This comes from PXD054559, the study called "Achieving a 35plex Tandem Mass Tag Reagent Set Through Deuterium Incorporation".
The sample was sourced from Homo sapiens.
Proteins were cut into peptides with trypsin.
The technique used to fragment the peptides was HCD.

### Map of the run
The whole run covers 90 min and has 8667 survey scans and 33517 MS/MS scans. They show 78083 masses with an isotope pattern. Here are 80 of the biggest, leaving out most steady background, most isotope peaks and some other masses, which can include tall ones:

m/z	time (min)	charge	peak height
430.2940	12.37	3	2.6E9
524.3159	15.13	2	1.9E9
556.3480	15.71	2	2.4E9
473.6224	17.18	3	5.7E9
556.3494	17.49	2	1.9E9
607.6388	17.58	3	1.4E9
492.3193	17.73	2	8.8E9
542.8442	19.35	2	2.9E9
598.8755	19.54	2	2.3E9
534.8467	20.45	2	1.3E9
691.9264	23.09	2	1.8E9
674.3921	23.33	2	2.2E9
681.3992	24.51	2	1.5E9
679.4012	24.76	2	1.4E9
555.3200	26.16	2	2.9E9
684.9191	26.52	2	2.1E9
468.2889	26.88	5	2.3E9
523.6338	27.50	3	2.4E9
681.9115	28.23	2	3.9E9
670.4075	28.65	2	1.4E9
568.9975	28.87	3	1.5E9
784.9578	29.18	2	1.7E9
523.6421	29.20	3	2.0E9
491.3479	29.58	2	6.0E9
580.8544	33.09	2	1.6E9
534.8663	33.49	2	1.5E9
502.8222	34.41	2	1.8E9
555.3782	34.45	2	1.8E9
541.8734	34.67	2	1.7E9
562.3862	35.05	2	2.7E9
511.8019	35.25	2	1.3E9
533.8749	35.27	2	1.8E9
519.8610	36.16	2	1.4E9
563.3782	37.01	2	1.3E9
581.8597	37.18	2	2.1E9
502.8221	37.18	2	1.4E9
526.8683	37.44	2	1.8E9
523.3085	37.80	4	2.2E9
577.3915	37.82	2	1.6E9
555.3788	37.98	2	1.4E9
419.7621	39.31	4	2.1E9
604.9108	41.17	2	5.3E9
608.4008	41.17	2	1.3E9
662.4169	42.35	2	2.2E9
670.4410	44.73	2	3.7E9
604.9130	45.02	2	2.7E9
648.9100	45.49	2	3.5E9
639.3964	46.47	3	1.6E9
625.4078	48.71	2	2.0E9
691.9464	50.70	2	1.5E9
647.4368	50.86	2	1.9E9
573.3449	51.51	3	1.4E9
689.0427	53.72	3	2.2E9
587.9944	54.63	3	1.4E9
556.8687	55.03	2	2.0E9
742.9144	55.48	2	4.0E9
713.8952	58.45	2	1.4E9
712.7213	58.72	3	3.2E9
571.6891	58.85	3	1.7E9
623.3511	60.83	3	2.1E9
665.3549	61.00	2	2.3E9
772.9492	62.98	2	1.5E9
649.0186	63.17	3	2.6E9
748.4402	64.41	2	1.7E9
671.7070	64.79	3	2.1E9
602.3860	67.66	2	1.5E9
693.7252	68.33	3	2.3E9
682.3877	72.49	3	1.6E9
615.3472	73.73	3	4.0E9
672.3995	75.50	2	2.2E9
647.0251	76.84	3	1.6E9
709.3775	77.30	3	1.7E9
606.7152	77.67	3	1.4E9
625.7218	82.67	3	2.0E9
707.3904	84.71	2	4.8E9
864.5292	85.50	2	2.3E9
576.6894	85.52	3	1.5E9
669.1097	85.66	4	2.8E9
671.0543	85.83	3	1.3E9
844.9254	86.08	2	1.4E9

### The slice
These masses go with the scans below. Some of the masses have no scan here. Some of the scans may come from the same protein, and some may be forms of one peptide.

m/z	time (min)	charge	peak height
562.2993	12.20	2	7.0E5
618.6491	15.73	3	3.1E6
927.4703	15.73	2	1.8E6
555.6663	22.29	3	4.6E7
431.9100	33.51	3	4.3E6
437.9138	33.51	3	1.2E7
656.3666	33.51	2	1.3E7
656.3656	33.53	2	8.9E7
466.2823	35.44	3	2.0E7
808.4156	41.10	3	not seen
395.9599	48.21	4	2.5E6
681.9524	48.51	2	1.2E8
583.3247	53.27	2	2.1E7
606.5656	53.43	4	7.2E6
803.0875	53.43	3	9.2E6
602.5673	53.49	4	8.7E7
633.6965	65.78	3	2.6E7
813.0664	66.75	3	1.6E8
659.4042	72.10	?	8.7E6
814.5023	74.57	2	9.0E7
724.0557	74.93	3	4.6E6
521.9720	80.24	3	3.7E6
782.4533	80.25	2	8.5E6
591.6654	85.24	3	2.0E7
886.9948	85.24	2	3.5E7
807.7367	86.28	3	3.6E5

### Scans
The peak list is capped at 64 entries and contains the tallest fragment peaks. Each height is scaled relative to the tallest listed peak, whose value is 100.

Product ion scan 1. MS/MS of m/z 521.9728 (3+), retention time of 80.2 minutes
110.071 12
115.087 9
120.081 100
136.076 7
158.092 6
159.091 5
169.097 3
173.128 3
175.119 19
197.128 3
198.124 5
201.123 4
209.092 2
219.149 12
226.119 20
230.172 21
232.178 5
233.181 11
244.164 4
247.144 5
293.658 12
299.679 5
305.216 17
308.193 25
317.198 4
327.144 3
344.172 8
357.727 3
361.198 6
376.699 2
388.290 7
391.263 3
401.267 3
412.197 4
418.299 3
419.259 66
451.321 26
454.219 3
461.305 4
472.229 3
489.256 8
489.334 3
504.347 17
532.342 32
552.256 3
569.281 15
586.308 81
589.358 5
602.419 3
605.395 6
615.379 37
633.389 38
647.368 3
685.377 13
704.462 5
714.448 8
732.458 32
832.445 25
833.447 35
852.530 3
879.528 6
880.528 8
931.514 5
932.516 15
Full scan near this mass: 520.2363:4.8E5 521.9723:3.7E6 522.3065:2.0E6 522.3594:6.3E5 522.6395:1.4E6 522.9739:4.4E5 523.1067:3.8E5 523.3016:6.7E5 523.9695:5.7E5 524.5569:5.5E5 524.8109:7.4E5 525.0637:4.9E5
What it could be:
#1 [TMTpro]-NITVFVPQWR	99%
Source protein: NEDD4-binding protein 1 (N4BP1, O75113)
Fragment annotation:
imm F: 120.081
y1-NH3: 158.092
imm W: 159.091
internal-TV-CO: 173.128
y1: 175.119
internal-VP: 197.128
internal-PQ-CO: 198.124
internal-TV: 201.123
internal-VF-CO: 219.149
internal-PQ: 226.119
internal-VF: 247.144
y4²⁺: 293.658
tag ion: 305.216
y2-NH3: 344.172
y2: 361.198
a1: 391.263
internal-PQW: 412.197
b1: 419.259
y3-NH3: 472.229
y3: 489.256
a2: 504.347
b2: 532.342
y4-NH3: 569.281
y4: 586.308
a3: 605.395
b3-H2O: 615.379
b3: 633.389
y5: 685.377
a4: 704.462
b4-H2O: 714.448
b4: 732.458
y6: 832.445
b5: 879.528
y7: 931.514

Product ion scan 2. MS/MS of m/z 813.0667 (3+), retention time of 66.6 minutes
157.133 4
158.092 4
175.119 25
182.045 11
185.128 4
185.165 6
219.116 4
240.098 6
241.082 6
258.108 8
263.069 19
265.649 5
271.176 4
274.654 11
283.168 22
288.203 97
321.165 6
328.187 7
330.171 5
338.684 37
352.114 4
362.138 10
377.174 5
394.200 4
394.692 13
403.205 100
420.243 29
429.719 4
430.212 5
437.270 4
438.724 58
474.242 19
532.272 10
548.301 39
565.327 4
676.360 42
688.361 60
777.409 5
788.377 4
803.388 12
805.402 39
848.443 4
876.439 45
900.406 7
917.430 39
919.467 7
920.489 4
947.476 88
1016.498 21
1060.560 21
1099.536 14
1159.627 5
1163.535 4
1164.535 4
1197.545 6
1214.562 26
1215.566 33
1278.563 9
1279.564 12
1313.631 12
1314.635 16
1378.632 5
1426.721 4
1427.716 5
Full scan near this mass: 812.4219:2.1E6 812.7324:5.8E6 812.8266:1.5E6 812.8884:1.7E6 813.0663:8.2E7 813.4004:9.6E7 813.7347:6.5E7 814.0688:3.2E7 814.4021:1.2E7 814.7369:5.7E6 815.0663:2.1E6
What it could be:
#1 [TMTpro]-DQQEAALVDM[Oxidation]VNDGVEDLR	99%
Source protein: Glutathione S-transferase P (GSTP1, P09211)
Fragment annotation:
internal-AL-CO: 157.133
y1-NH3: 158.092
y1: 175.119
internal-AL: 185.128
internal-QE-H2O: 240.098
internal-QE: 258.108
internal-DM[Oxidation]: 263.069
y2-NH3: 271.176
y2: 288.203
internal-LVD: 328.187
internal-VDM[Oxidation]: 362.138
b1: 420.243
y4: 532.272
b2: 548.301
b3: 676.360
y6: 688.361
a4: 777.409
b4-NH3: 788.377
y7: 803.388
b4: 805.402
a5: 848.443
b5: 876.439
y8-NH3: 900.406
y8: 917.430
b6: 947.476
y9: 1016.498
b7: 1060.560
y10-CH4SO: 1099.536
b8: 1159.627
y10: 1163.535
y10 isotope: 1164.535
y11-CH4SO: 1214.562
y11-CH4SO isotope: 1215.566
y11: 1278.563
y11 isotope: 1279.564
y12-CH4SO: 1313.631
y12-CH4SO isotope: 1314.635
y13-CH4SO: 1426.721
y13-CH4SO isotope: 1427.716

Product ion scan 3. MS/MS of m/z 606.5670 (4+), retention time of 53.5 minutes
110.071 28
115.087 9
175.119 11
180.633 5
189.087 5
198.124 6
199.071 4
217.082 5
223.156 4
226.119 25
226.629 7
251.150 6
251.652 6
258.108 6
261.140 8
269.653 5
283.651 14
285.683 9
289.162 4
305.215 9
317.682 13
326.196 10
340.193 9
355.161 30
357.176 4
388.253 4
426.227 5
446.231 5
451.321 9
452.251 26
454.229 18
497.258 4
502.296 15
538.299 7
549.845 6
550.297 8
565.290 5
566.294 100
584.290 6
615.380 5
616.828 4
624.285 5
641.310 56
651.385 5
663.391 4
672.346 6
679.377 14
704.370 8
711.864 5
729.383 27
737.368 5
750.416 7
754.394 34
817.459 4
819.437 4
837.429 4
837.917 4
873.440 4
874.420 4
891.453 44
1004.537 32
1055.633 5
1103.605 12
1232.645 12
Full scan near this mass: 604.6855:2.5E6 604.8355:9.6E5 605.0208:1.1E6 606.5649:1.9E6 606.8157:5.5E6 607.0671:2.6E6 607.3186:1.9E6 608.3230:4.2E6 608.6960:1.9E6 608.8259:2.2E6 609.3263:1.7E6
What it could be:
#1 [TMTpro]-M[Oxidation]NLASEPQEVLHIGSAHNR	99%
Source protein: PDZ and LIM domain protein 1 (PDLIM1, O00151)
Fragment annotation:
imm H: 110.071
y1: 175.119
internal-SE-CO: 189.087
internal-PQ-CO: 198.124
internal-SE-H2O: 199.071
internal-SE: 217.082
internal-LH-CO: 223.156
internal-PQ: 226.119
internal-LH: 251.150
internal-QE: 258.108
y2: 289.162
tag ion: 305.215
internal-EPQ: 355.161
internal-QEV: 357.176
y8²⁺: 446.231
b1: 452.251
internal-PQEV: 454.229
y4: 497.258
b2-CH4SO: 502.296
a2: 538.299
b2: 566.294
y5: 584.290
b3-CH4SO: 615.380
y11²⁺: 616.828
y6-NH3: 624.285
y6: 641.310
a3: 651.385
y12-NH3²⁺: 672.346
b3: 679.377
internal-PQEVLH: 704.370
y13²⁺: 729.383
y7-NH3: 737.368
b4: 750.416
y7: 754.394
b5-H2O: 819.437
y15²⁺: 837.429
y8-H2O: 873.440
y8-NH3: 874.420
y8: 891.453
y9: 1004.537
y10: 1103.605
y11: 1232.645

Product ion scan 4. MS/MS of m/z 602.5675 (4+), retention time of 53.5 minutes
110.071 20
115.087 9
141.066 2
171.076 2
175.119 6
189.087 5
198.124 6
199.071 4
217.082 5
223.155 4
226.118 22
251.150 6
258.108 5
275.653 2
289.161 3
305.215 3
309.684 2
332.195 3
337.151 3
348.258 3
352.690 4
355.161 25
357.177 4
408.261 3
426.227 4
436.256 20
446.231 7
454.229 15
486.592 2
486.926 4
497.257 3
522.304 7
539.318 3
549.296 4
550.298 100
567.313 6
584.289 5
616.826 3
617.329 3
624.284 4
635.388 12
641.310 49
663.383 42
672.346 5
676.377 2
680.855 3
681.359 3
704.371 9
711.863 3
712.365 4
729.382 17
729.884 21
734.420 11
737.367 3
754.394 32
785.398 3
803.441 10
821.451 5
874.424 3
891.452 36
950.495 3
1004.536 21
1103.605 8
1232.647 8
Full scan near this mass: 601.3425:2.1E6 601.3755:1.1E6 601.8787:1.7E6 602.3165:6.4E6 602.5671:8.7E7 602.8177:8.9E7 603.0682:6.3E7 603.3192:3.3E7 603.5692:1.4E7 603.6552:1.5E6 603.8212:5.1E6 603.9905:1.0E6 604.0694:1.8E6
Relative to scan 3, this peptide measures about 16.00 Da lighter. Recurring here: scan 3's y7, y8, y8²⁺, y9, y10, y11, y11²⁺ and y13²⁺. Shifted by that mass: scan 3's b1 to 436.256, b2 to 550.298, b3 to 663.383, b4 to 734.420.
What it could be:
#1 [TMTpro]-MNLASEPQEVLHIGSAHNR	99%
Source protein: PDZ and LIM domain protein 1 (PDLIM1, O00151)
Fragment annotation:
imm H: 110.071
y1: 175.119
internal-SE-CO: 189.087
internal-PQ-CO: 198.124
internal-SE-H2O: 199.071
internal-SE: 217.082
internal-LH-CO: 223.155
internal-PQ: 226.118
internal-LH: 251.150
internal-QE: 258.108
y2: 289.161
tag ion: 305.215
internal-EPQ-H2O: 337.151
internal-EPQ: 355.161
internal-QEV: 357.177
a1: 408.261
b1: 436.256
y8²⁺: 446.231
internal-PQEV: 454.229
y13³⁺: 486.592
y4: 497.257
a2: 522.304
b2: 550.298
internal-PQEVL: 567.313
y5: 584.289
y11²⁺: 616.826
y11²⁺ isotope: 617.329
y6-NH3: 624.284
a3: 635.388
y6: 641.310
b3: 663.383
y12-NH3²⁺: 672.346
y12²⁺: 680.855
y12²⁺ isotope: 681.359
internal-PQEVLH: 704.371
y13²⁺: 729.382
y13²⁺ isotope: 729.884
b4: 734.420
y7-NH3: 737.367
y7: 754.394
y14-NH3²⁺: 785.398
b5-H2O: 803.441
b5: 821.451
y8-NH3: 874.424
y8: 891.452
b6: 950.495
y9: 1004.536
y10: 1103.605
y11: 1232.647

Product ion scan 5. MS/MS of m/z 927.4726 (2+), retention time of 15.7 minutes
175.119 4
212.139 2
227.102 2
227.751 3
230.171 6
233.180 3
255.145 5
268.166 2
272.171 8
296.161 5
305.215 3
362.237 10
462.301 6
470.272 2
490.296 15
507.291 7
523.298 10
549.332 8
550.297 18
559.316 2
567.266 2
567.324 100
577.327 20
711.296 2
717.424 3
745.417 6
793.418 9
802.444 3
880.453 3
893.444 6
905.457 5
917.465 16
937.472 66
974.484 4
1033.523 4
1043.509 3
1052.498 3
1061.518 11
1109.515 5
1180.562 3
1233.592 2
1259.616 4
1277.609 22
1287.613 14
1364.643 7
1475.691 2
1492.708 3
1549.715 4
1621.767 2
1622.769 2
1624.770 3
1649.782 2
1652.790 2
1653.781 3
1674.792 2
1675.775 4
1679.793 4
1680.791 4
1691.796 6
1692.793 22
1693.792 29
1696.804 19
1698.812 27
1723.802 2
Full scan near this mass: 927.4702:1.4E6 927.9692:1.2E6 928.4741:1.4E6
What it could be:
#1 [TMTpro]-GQSPAGDGSPEPPTPR	99%
Source protein: Nucleolar protein 6 (NOL6, Q9H6R4)
Fragment annotation:
y1: 175.119
internal-PE: 227.102
y2-NH3: 255.145
y2: 272.171
internal-PPT: 296.161
tag ion: 305.215
b1: 362.237
a2: 462.301
y4: 470.272
b2: 490.296
a3: 549.332
y5-NH3: 550.297
b3-H2O: 559.316
y5: 567.324
b3: 577.327
a5: 717.424
b5: 745.417
y7: 793.418
b6: 802.444
y8: 880.453
b7: 917.465
y9: 937.472
b8: 974.484
a9: 1033.523
b9-H2O: 1043.509
y10: 1052.498
b9: 1061.518
y11: 1109.515
y12: 1180.562
a11: 1259.616
y13: 1277.609
b11: 1287.613
y14: 1364.643
y15-NH3: 1475.691
y15: 1492.708

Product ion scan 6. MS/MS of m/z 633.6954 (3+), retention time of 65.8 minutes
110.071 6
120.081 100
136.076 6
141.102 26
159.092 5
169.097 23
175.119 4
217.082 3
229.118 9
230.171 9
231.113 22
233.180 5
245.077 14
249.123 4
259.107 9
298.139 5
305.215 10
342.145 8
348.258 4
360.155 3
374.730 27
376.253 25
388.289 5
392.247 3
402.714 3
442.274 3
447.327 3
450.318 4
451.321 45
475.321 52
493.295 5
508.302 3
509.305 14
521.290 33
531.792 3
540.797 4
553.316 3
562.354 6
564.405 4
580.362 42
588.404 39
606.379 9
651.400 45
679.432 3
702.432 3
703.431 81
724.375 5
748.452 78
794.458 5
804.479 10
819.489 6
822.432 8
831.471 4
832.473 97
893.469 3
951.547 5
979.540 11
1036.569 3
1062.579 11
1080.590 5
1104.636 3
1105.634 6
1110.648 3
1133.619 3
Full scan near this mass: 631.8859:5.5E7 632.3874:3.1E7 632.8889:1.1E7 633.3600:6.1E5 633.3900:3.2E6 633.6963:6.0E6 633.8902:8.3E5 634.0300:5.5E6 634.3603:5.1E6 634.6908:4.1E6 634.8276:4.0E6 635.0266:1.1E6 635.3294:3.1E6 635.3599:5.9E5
What it could be:
#1 [TMTpro]-AVLDEFTAPAEK[TMTpro]	99%
Source protein: NEDD4-binding protein 1 (N4BP1, O75113)
Fragment annotation:
imm F: 120.081
internal-AP-CO: 141.102
internal-AP: 169.097
internal-DE-CO: 217.082
internal-LD: 229.118
internal-FT-H2O: 231.113
internal-DE: 245.077
internal-FT: 249.123
internal-PAE: 298.139
tag ion: 305.215
a1: 348.258
y4²⁺: 374.730
b1: 376.253
a2: 447.327
y1: 451.321
b2: 475.321
y2-H2O: 562.354
y2: 580.362
b3: 588.404
y3: 651.400
b4: 703.431
y4: 748.452
a5: 804.479
y5: 819.489
b5: 832.473
a6: 951.547
b6: 979.540
b7-H2O: 1062.579
b7: 1080.590
b8-H2O: 1133.619
Probable second peptide in the scan: [TMTpro]-GFPTDATLDDIK[TMTpro]/3 at m/z 634.36, with b2 509.305, y2 564.405, y3 679.432, y4 794.458, b5 822.432, b6 893.469

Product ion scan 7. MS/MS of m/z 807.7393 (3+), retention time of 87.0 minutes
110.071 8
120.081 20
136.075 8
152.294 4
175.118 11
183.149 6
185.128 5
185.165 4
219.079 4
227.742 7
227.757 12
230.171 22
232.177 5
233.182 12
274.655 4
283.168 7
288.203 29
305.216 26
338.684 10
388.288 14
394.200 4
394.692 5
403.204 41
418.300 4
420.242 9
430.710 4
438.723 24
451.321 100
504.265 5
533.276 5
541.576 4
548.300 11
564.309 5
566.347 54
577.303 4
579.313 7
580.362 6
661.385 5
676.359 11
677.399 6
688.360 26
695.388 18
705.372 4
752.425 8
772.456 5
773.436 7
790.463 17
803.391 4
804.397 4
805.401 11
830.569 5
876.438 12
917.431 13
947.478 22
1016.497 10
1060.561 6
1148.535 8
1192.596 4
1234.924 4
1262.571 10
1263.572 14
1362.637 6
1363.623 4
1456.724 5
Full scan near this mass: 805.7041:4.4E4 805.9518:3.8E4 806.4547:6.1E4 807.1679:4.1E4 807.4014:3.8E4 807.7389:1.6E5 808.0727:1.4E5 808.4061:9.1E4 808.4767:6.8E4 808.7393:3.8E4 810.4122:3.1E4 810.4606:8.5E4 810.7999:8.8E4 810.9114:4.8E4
Against scan 2, the neutral mass is about 15.98 Da lighter. Recurring here: scan 2's b6, b7, y1, y2, y6, y7, y8 and y9. Shifted by that mass: scan 2's y11 to 1262.571.
What it could be:
#1 [TMTpro]-DQQEAALVDMVNDGVEDLR	99%
Source protein: Glutathione S-transferase P (GSTP1, P09211)
Fragment annotation:
y1: 175.118
y2: 288.203
tag ion: 305.216
b1: 420.242
b2: 548.300
b3: 676.359
y6: 688.360
y7: 803.391
b4: 805.401
b5: 876.438
y8: 917.431
b6: 947.478
y9: 1016.497
b7: 1060.561
y11: 1262.571
y11 isotope: 1263.572
y13-H2O: 1456.724

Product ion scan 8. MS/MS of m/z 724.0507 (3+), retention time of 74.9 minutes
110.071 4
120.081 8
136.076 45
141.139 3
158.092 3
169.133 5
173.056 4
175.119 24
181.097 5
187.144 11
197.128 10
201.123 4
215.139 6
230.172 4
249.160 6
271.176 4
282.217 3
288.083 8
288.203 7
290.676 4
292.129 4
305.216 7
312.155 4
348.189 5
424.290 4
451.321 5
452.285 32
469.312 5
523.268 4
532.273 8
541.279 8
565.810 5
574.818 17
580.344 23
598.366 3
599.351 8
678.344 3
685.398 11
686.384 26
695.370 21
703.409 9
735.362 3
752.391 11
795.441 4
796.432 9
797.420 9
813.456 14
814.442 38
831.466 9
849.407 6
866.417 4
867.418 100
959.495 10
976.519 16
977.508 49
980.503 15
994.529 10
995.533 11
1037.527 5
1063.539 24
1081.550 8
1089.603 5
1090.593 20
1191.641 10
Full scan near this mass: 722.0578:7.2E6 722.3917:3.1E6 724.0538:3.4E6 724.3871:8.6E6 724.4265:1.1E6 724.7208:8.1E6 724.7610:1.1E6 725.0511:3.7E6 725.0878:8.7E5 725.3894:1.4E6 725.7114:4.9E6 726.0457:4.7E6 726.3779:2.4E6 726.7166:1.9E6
What it could be: no reliable match

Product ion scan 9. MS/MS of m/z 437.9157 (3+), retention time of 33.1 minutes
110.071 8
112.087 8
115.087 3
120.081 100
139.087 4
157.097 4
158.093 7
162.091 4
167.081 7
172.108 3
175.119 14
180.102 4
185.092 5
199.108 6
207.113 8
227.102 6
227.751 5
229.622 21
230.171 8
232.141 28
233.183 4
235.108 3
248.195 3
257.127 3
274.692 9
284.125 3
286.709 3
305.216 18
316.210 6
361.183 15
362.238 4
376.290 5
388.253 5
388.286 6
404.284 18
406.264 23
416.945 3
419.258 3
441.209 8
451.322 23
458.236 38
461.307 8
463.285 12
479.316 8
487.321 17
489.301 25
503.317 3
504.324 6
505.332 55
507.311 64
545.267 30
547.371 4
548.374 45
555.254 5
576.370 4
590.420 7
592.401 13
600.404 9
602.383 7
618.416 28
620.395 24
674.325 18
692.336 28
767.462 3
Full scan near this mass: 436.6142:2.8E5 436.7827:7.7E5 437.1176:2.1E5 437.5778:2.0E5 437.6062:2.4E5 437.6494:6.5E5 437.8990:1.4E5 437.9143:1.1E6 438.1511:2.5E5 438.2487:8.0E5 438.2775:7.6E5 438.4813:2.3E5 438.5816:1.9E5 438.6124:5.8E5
What it could be:
#1 [TMTpro]-TTIFSPEGR	90%
Source protein: Proteasome subunit alpha type-4 (PSMA4, P25789)
Fragment annotation:
imm R-NH3: 112.087
imm F: 120.081
internal-SP-CO: 157.097
y1-NH3: 158.093
internal-SP-H2O: 167.081
y1: 175.119
internal-SP: 185.092
internal-PE-CO: 199.108
internal-FS-CO: 207.113
internal-PE: 227.102
y4²⁺: 229.622
y2: 232.141
internal-FS: 235.108
internal-PEG: 284.125
tag ion: 305.216
y3: 361.183
b1: 406.264
y4-NH3: 441.209
y4: 458.236
a2: 479.316
b2-H2O: 489.301
b2: 507.311
y5: 545.267
a3: 592.401
b3-H2O: 602.383
b3: 620.395
y6-H2O: 674.325
y6: 692.336
b4: 767.462

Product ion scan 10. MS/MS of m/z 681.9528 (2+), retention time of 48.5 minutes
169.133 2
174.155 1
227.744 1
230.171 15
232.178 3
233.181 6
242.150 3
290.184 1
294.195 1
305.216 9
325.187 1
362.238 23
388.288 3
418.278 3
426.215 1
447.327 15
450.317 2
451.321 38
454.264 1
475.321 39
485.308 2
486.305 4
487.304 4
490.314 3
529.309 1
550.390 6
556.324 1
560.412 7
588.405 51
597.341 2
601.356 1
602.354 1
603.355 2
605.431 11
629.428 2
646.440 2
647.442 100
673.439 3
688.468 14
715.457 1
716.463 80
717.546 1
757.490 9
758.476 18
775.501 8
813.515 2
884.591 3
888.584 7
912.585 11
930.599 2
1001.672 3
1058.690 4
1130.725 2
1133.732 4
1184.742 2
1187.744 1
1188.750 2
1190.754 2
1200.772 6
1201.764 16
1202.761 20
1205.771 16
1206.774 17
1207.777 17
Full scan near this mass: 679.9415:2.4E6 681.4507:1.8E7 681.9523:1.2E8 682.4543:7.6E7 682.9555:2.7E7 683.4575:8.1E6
What it could be:
#1 [TMTpro]-GLLQPVK[TMTpro]	99%
Source protein: Nucleolar protein 6 (NOL6, Q9H6R4)
Fragment annotation:
internal-LQ: 242.150
tag ion: 305.216
internal-QPV: 325.187
b1: 362.238
a2: 447.327
y1: 451.321
b2: 475.321
y2: 550.390
a3: 560.412
b3: 588.405
y3-H2O: 629.428
y3: 647.442
precursor-NH3²⁺: 673.439
a4: 688.468
b4: 716.463
y4-H2O: 757.490
y4-NH3: 758.476
y4: 775.501
b5: 813.515
a6: 884.591
y5: 888.584
b6: 912.585
y6: 1001.672

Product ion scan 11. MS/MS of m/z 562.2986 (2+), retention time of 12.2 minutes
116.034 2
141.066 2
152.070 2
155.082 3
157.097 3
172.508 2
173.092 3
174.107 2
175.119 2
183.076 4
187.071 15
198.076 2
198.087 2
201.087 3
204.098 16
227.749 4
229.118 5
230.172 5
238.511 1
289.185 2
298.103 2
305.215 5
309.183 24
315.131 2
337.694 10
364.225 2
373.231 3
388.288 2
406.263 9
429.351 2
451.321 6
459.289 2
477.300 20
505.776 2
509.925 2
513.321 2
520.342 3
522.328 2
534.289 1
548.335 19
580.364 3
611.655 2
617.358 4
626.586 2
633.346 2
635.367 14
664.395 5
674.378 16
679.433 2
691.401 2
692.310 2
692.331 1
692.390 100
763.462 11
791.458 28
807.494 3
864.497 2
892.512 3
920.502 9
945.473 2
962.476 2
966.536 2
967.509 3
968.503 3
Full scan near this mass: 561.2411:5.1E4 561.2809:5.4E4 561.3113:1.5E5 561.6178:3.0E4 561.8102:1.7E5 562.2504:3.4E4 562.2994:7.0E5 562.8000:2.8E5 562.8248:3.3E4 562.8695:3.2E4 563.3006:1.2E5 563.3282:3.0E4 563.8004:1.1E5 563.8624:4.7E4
What it could be:
#1 [TMTpro]-TAASGVEAN	99%
Source protein: PDZ and LIM domain protein 1 (PDLIM1, O00151)
Fragment annotation:
y1-NH3: 116.034
internal-GV: 157.097
internal-EA-CO: 173.092
internal-EA-H2O: 183.076
y2-NH3: 187.071
internal-EA: 201.087
y2: 204.098
internal-VE: 229.118
tag ion: 305.215
y3-H2O: 315.131
b1: 406.263
b2-H2O: 459.289
b2: 477.300
a3: 520.342
b3: 548.335
b4-H2O: 617.358
b4: 635.367
a5: 664.395
b5-H2O: 674.378
b5: 692.390
a6: 763.462
b6: 791.458
a7: 892.512
b7: 920.502

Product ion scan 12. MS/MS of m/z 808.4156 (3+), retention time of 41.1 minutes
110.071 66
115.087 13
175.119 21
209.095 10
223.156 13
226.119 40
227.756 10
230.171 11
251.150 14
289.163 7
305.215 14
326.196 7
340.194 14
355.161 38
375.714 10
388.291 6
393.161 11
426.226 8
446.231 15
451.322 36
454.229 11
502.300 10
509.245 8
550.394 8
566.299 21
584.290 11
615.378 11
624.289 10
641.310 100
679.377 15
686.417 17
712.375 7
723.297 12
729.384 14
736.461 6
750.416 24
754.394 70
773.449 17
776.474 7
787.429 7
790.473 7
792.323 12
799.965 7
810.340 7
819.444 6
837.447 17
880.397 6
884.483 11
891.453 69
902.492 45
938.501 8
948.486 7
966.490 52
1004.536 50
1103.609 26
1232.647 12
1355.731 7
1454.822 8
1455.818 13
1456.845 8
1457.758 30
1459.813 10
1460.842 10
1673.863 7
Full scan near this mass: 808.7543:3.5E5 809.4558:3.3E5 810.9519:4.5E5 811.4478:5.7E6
Same neutral mass as scan 3, in a different charge state, but 12 min earlier. The peaks in common include that scan's y6, y7, y8, y8²⁺, y9, y10, y11 and y13²⁺.
What it could be:
#1 [TMTpro]-M[Oxidation]NLASEPQEVLHIGSAHNR	90%
Source protein: PDZ and LIM domain protein 1 (PDLIM1, O00151)
Fragment annotation:
imm H: 110.071
y1: 175.119
internal-LH-CO: 223.156
internal-PQ: 226.119
internal-LH: 251.150
y2: 289.163
tag ion: 305.215
internal-EPQ: 355.161
y3: 426.226
y8²⁺: 446.231
internal-PQEV: 454.229
b2: 566.299
y5: 584.290
b3-CH4SO: 615.378
y6-NH3: 624.289
y6: 641.310
b3: 679.377
b4-CH4SO: 686.417
y13²⁺: 729.384
b4: 750.416
y7: 754.394
b5-CH4SO: 773.449
b5-H2O: 819.444
b5: 837.447
y8: 891.453
b6-CH4SO: 902.492
a6: 938.501
b6-H2O: 948.486
b6: 966.490
y9: 1004.536
y10: 1103.609
y11: 1232.647
y13: 1457.758
y15: 1673.863

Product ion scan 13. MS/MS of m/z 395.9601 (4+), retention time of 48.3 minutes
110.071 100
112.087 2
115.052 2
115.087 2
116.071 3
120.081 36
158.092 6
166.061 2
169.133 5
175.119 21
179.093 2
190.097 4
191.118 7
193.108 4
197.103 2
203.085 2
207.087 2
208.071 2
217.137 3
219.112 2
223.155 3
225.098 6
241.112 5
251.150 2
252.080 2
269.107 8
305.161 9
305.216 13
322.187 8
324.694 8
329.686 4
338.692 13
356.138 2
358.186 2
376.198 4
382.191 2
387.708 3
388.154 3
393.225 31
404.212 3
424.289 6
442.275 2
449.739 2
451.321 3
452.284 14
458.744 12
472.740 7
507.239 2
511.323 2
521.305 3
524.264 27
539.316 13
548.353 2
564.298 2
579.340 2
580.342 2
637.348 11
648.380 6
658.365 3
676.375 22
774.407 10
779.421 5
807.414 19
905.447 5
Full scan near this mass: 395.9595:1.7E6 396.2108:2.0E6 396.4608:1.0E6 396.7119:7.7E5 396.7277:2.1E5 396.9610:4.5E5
What it could be:
#1 [TMTpro]-FSHMHLMAFR	99%
Source protein: S-adenosylmethionine sensor upstream of mTORC1 (SAMTOR, Q1RMZ1)
Fragment annotation:
imm H: 110.071
imm R-NH3: 112.087
imm F: 120.081
y1-NH3: 158.092
y1: 175.119
internal-AF-CO: 191.118
internal-SH-CO: 197.103
internal-MA: 203.085
internal-SH-H2O: 207.087
internal-AF: 219.112
internal-HL-CO: 223.155
internal-SH: 225.098
internal-HM-CO: 241.112
internal-HL: 251.150
internal-HM: 269.107
y2-NH3: 305.161
tag ion: 305.216
y2: 322.187
b3-H2O²⁺: 329.686
b3²⁺: 338.692
internal-SHM: 356.138
y3-NH3: 376.198
internal-MHL: 382.191
y6²⁺: 387.708
y3: 393.225
b4²⁺: 404.212
a1: 424.289
b1: 452.284
b5²⁺: 472.740
y4-NH3: 507.239
a2: 511.323
b2-H2O: 521.305
y4: 524.264
b2: 539.316
y5: 637.348
a3: 648.380
b3-H2O: 658.365
b3: 676.375
y6: 774.407
a4: 779.421
b4: 807.414
y7: 905.447

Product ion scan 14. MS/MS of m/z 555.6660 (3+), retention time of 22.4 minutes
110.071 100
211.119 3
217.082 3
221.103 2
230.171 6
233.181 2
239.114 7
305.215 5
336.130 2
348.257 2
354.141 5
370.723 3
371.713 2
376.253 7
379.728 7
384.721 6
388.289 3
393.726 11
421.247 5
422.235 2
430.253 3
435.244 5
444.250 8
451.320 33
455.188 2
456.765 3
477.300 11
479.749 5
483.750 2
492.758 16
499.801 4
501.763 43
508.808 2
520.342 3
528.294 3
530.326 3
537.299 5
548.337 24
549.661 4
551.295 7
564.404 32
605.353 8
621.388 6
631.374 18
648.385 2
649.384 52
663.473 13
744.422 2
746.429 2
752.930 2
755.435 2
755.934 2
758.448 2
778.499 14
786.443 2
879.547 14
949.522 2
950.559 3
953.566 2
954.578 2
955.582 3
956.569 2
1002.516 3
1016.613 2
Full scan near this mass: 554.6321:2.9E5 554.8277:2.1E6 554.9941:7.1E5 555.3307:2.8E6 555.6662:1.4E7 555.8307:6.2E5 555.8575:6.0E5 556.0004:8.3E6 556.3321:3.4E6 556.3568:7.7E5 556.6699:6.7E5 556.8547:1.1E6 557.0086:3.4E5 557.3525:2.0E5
What it could be:
#1 [TMTpro]-ATATHTDVLK[TMTpro]	99%
Source protein: Nucleolar protein 6 (NOL6, Q9H6R4)
Fragment annotation:
imm H: 110.071
internal-TH-CO: 211.119
internal-TD: 217.082
internal-TH-H2O: 221.103
internal-TH: 239.114
tag ion: 305.215
internal-HTD-H2O: 336.130
a1: 348.257
internal-HTD: 354.141
b1: 376.253
b5-H2O²⁺: 384.721
b5²⁺: 393.726
b6-H2O²⁺: 435.244
b6²⁺: 444.250
y1: 451.320
internal-THTD: 455.188
b2: 477.300
b7-H2O²⁺: 492.758
y6-H2O²⁺: 499.801
b7²⁺: 501.763
y6²⁺: 508.808
a3: 520.342
b3-H2O: 530.326
b3: 548.337
precursor-H2O³⁺: 549.661
b8²⁺: 551.295
y2: 564.404
a4: 621.388
b4-H2O: 631.374
b4: 649.384
y3: 663.473
a5: 758.448
y4: 778.499
b5: 786.443
y5: 879.547
b7: 1002.516
y6: 1016.613

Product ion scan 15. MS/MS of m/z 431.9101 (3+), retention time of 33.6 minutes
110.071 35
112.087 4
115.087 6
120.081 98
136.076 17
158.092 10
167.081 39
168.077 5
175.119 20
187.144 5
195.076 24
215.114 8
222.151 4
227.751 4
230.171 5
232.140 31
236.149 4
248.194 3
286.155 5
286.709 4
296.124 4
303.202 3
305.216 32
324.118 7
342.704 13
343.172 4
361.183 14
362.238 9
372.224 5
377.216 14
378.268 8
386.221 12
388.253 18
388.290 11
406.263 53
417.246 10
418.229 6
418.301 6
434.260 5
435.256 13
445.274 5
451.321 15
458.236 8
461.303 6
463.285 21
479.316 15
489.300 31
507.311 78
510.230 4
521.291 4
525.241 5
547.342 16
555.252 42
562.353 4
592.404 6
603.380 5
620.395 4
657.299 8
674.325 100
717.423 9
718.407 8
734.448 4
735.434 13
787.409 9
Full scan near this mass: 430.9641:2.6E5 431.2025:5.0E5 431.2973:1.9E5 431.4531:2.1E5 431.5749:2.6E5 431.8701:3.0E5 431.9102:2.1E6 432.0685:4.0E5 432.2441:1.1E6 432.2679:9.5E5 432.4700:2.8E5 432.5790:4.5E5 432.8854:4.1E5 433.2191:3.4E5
Against scan 9, the neutral mass is about 18.02 Da lighter. The peaks in common include scan 9's b1, b2, b3, y1, y2, y3 and y4. Shifted by that mass: that scan's y6 to 674.325.
What it could be:
#1 [TMTpro]-TTIFS[Dehydrated]PEGR	90%
Source protein: Proteasome subunit alpha type-4 (PSMA4, P25789)
Fragment annotation:
imm R-NH3: 112.087
imm F: 120.081
y1-NH3: 158.092
internal-S[Dehydrated]P: 167.081
y1: 175.119
y2-NH3: 215.114
y2: 232.140
internal-S[Dehydrated]PE: 296.124
tag ion: 305.216
y3-H2O: 343.172
y3: 361.183
a1: 378.268
b1: 406.263
y4: 458.236
a2: 479.316
b2-H2O: 489.300
b2: 507.311
y5-NH3: 510.230
a3: 592.404
b3: 620.395
y6-NH3: 657.299
y6: 674.325
y7: 787.409

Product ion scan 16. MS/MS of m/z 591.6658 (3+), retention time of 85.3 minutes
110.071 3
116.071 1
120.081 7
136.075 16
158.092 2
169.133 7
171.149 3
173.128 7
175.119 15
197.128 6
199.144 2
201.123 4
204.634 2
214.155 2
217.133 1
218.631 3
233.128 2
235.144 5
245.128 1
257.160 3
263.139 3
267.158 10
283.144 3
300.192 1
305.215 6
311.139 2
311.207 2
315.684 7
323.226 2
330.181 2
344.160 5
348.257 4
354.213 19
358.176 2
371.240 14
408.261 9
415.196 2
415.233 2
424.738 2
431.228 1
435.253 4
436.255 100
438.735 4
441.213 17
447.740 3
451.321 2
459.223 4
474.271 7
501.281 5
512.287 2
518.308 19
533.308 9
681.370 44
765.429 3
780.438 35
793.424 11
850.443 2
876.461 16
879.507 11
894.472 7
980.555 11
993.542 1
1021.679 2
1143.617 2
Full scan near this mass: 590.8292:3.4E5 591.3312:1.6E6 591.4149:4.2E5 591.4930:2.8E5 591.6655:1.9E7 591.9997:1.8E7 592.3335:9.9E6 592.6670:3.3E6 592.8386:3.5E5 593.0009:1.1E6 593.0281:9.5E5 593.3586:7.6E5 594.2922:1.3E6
What it could be:
#1 [TMTpro]-MPPYTVVYFPVR	99%
Source protein: Glutathione S-transferase P (GSTP1, P09211)
Fragment annotation:
imm F: 120.081
imm Y: 136.075
y1-NH3: 158.092
internal-PV-CO: 169.133
internal-VV-CO: 171.149
internal-TV-CO: 173.128
y1: 175.119
internal-PV: 197.128
internal-VV: 199.144
internal-TV: 201.123
internal-FP-CO: 217.133
internal-VY-CO: 235.144
internal-FP: 245.128
y2-NH3: 257.160
internal-VY: 263.139
internal-YF-CO: 283.144
internal-TVV: 300.192
tag ion: 305.215
internal-YF: 311.139
y3-NH3: 354.213
internal-PPY: 358.176
y3: 371.240
a1: 408.261
b1: 436.255
internal-PPYT: 459.223
y4-NH3: 501.281
y4: 518.308
b2: 533.308
y5: 681.370
a4: 765.429
y6: 780.438
b4: 793.424
b5-H2O: 876.461
y7: 879.507
b5: 894.472
y8: 980.555
b6: 993.542
y9: 1143.617

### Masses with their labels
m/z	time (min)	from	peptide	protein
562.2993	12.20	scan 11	[TMTpro]-TAASGVEAN	PDLIM1
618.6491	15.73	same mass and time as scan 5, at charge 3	[TMTpro]-GQSPAGDGSPEPPTPR	NOL6
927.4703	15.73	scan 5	[TMTpro]-GQSPAGDGSPEPPTPR	NOL6
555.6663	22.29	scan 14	[TMTpro]-ATATHTDVLK[TMTpro]	NOL6
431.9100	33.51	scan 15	[TMTpro]-TTIFS[Dehydrated]PEGR	PSMA4
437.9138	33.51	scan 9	[TMTpro]-TTIFSPEGR	PSMA4
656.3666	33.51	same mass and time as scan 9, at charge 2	[TMTpro]-TTIFSPEGR	PSMA4
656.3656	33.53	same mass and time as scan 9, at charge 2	[TMTpro]-TTIFSPEGR	PSMA4
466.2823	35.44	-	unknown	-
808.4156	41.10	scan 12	[TMTpro]-M[Oxidation]NLASEPQEVLHIGSAHNR	PDLIM1
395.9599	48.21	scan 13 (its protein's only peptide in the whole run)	[TMTpro]-FSHMHLMAFR	SAMTOR (rests on one peptide)
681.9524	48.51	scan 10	[TMTpro]-GLLQPVK[TMTpro]	NOL6
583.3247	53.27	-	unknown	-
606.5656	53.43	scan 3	[TMTpro]-M[Oxidation]NLASEPQEVLHIGSAHNR	PDLIM1
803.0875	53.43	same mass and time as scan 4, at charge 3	[TMTpro]-MNLASEPQEVLHIGSAHNR	PDLIM1
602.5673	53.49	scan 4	[TMTpro]-MNLASEPQEVLHIGSAHNR	PDLIM1
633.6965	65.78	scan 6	[TMTpro]-AVLDEFTAPAEK[TMTpro]	N4BP1
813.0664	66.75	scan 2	[TMTpro]-DQQEAALVDM[Oxidation]VNDGVEDLR	GSTP1
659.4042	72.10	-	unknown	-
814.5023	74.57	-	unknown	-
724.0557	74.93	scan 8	unknown	-
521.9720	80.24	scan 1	[TMTpro]-NITVFVPQWR	N4BP1
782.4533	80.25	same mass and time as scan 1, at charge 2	[TMTpro]-NITVFVPQWR	N4BP1
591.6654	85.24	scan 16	[TMTpro]-MPPYTVVYFPVR	GSTP1
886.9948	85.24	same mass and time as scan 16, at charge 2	[TMTpro]-MPPYTVVYFPVR	GSTP1
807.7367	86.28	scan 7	[TMTpro]-DQQEAALVDMVNDGVEDLR	GSTP1

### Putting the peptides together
- Scans 1 and 6: 2 peptides of NEDD4-binding protein 1 (N4BP1, O75113). These scans cover residues 5-16 and 656-665 of its 896 residues.
- Scans 2, 7 and 16: 2 peptides of Glutathione S-transferase P (GSTP1, P09211). These scans cover residues 1-12 and 83-101 of its 210 residues.
- Scans 3, 4, 11 and 12: 2 peptides of PDZ and LIM domain protein 1 (PDLIM1, O00151). These scans cover residues 104-122 and 167-175 of its 329 residues.
- Scans 5, 10 and 14: 3 peptides of Nucleolar protein 6 (NOL6, Q9H6R4). These scans cover residues 48-54, 281-296 and 779-788 of its 1146 residues.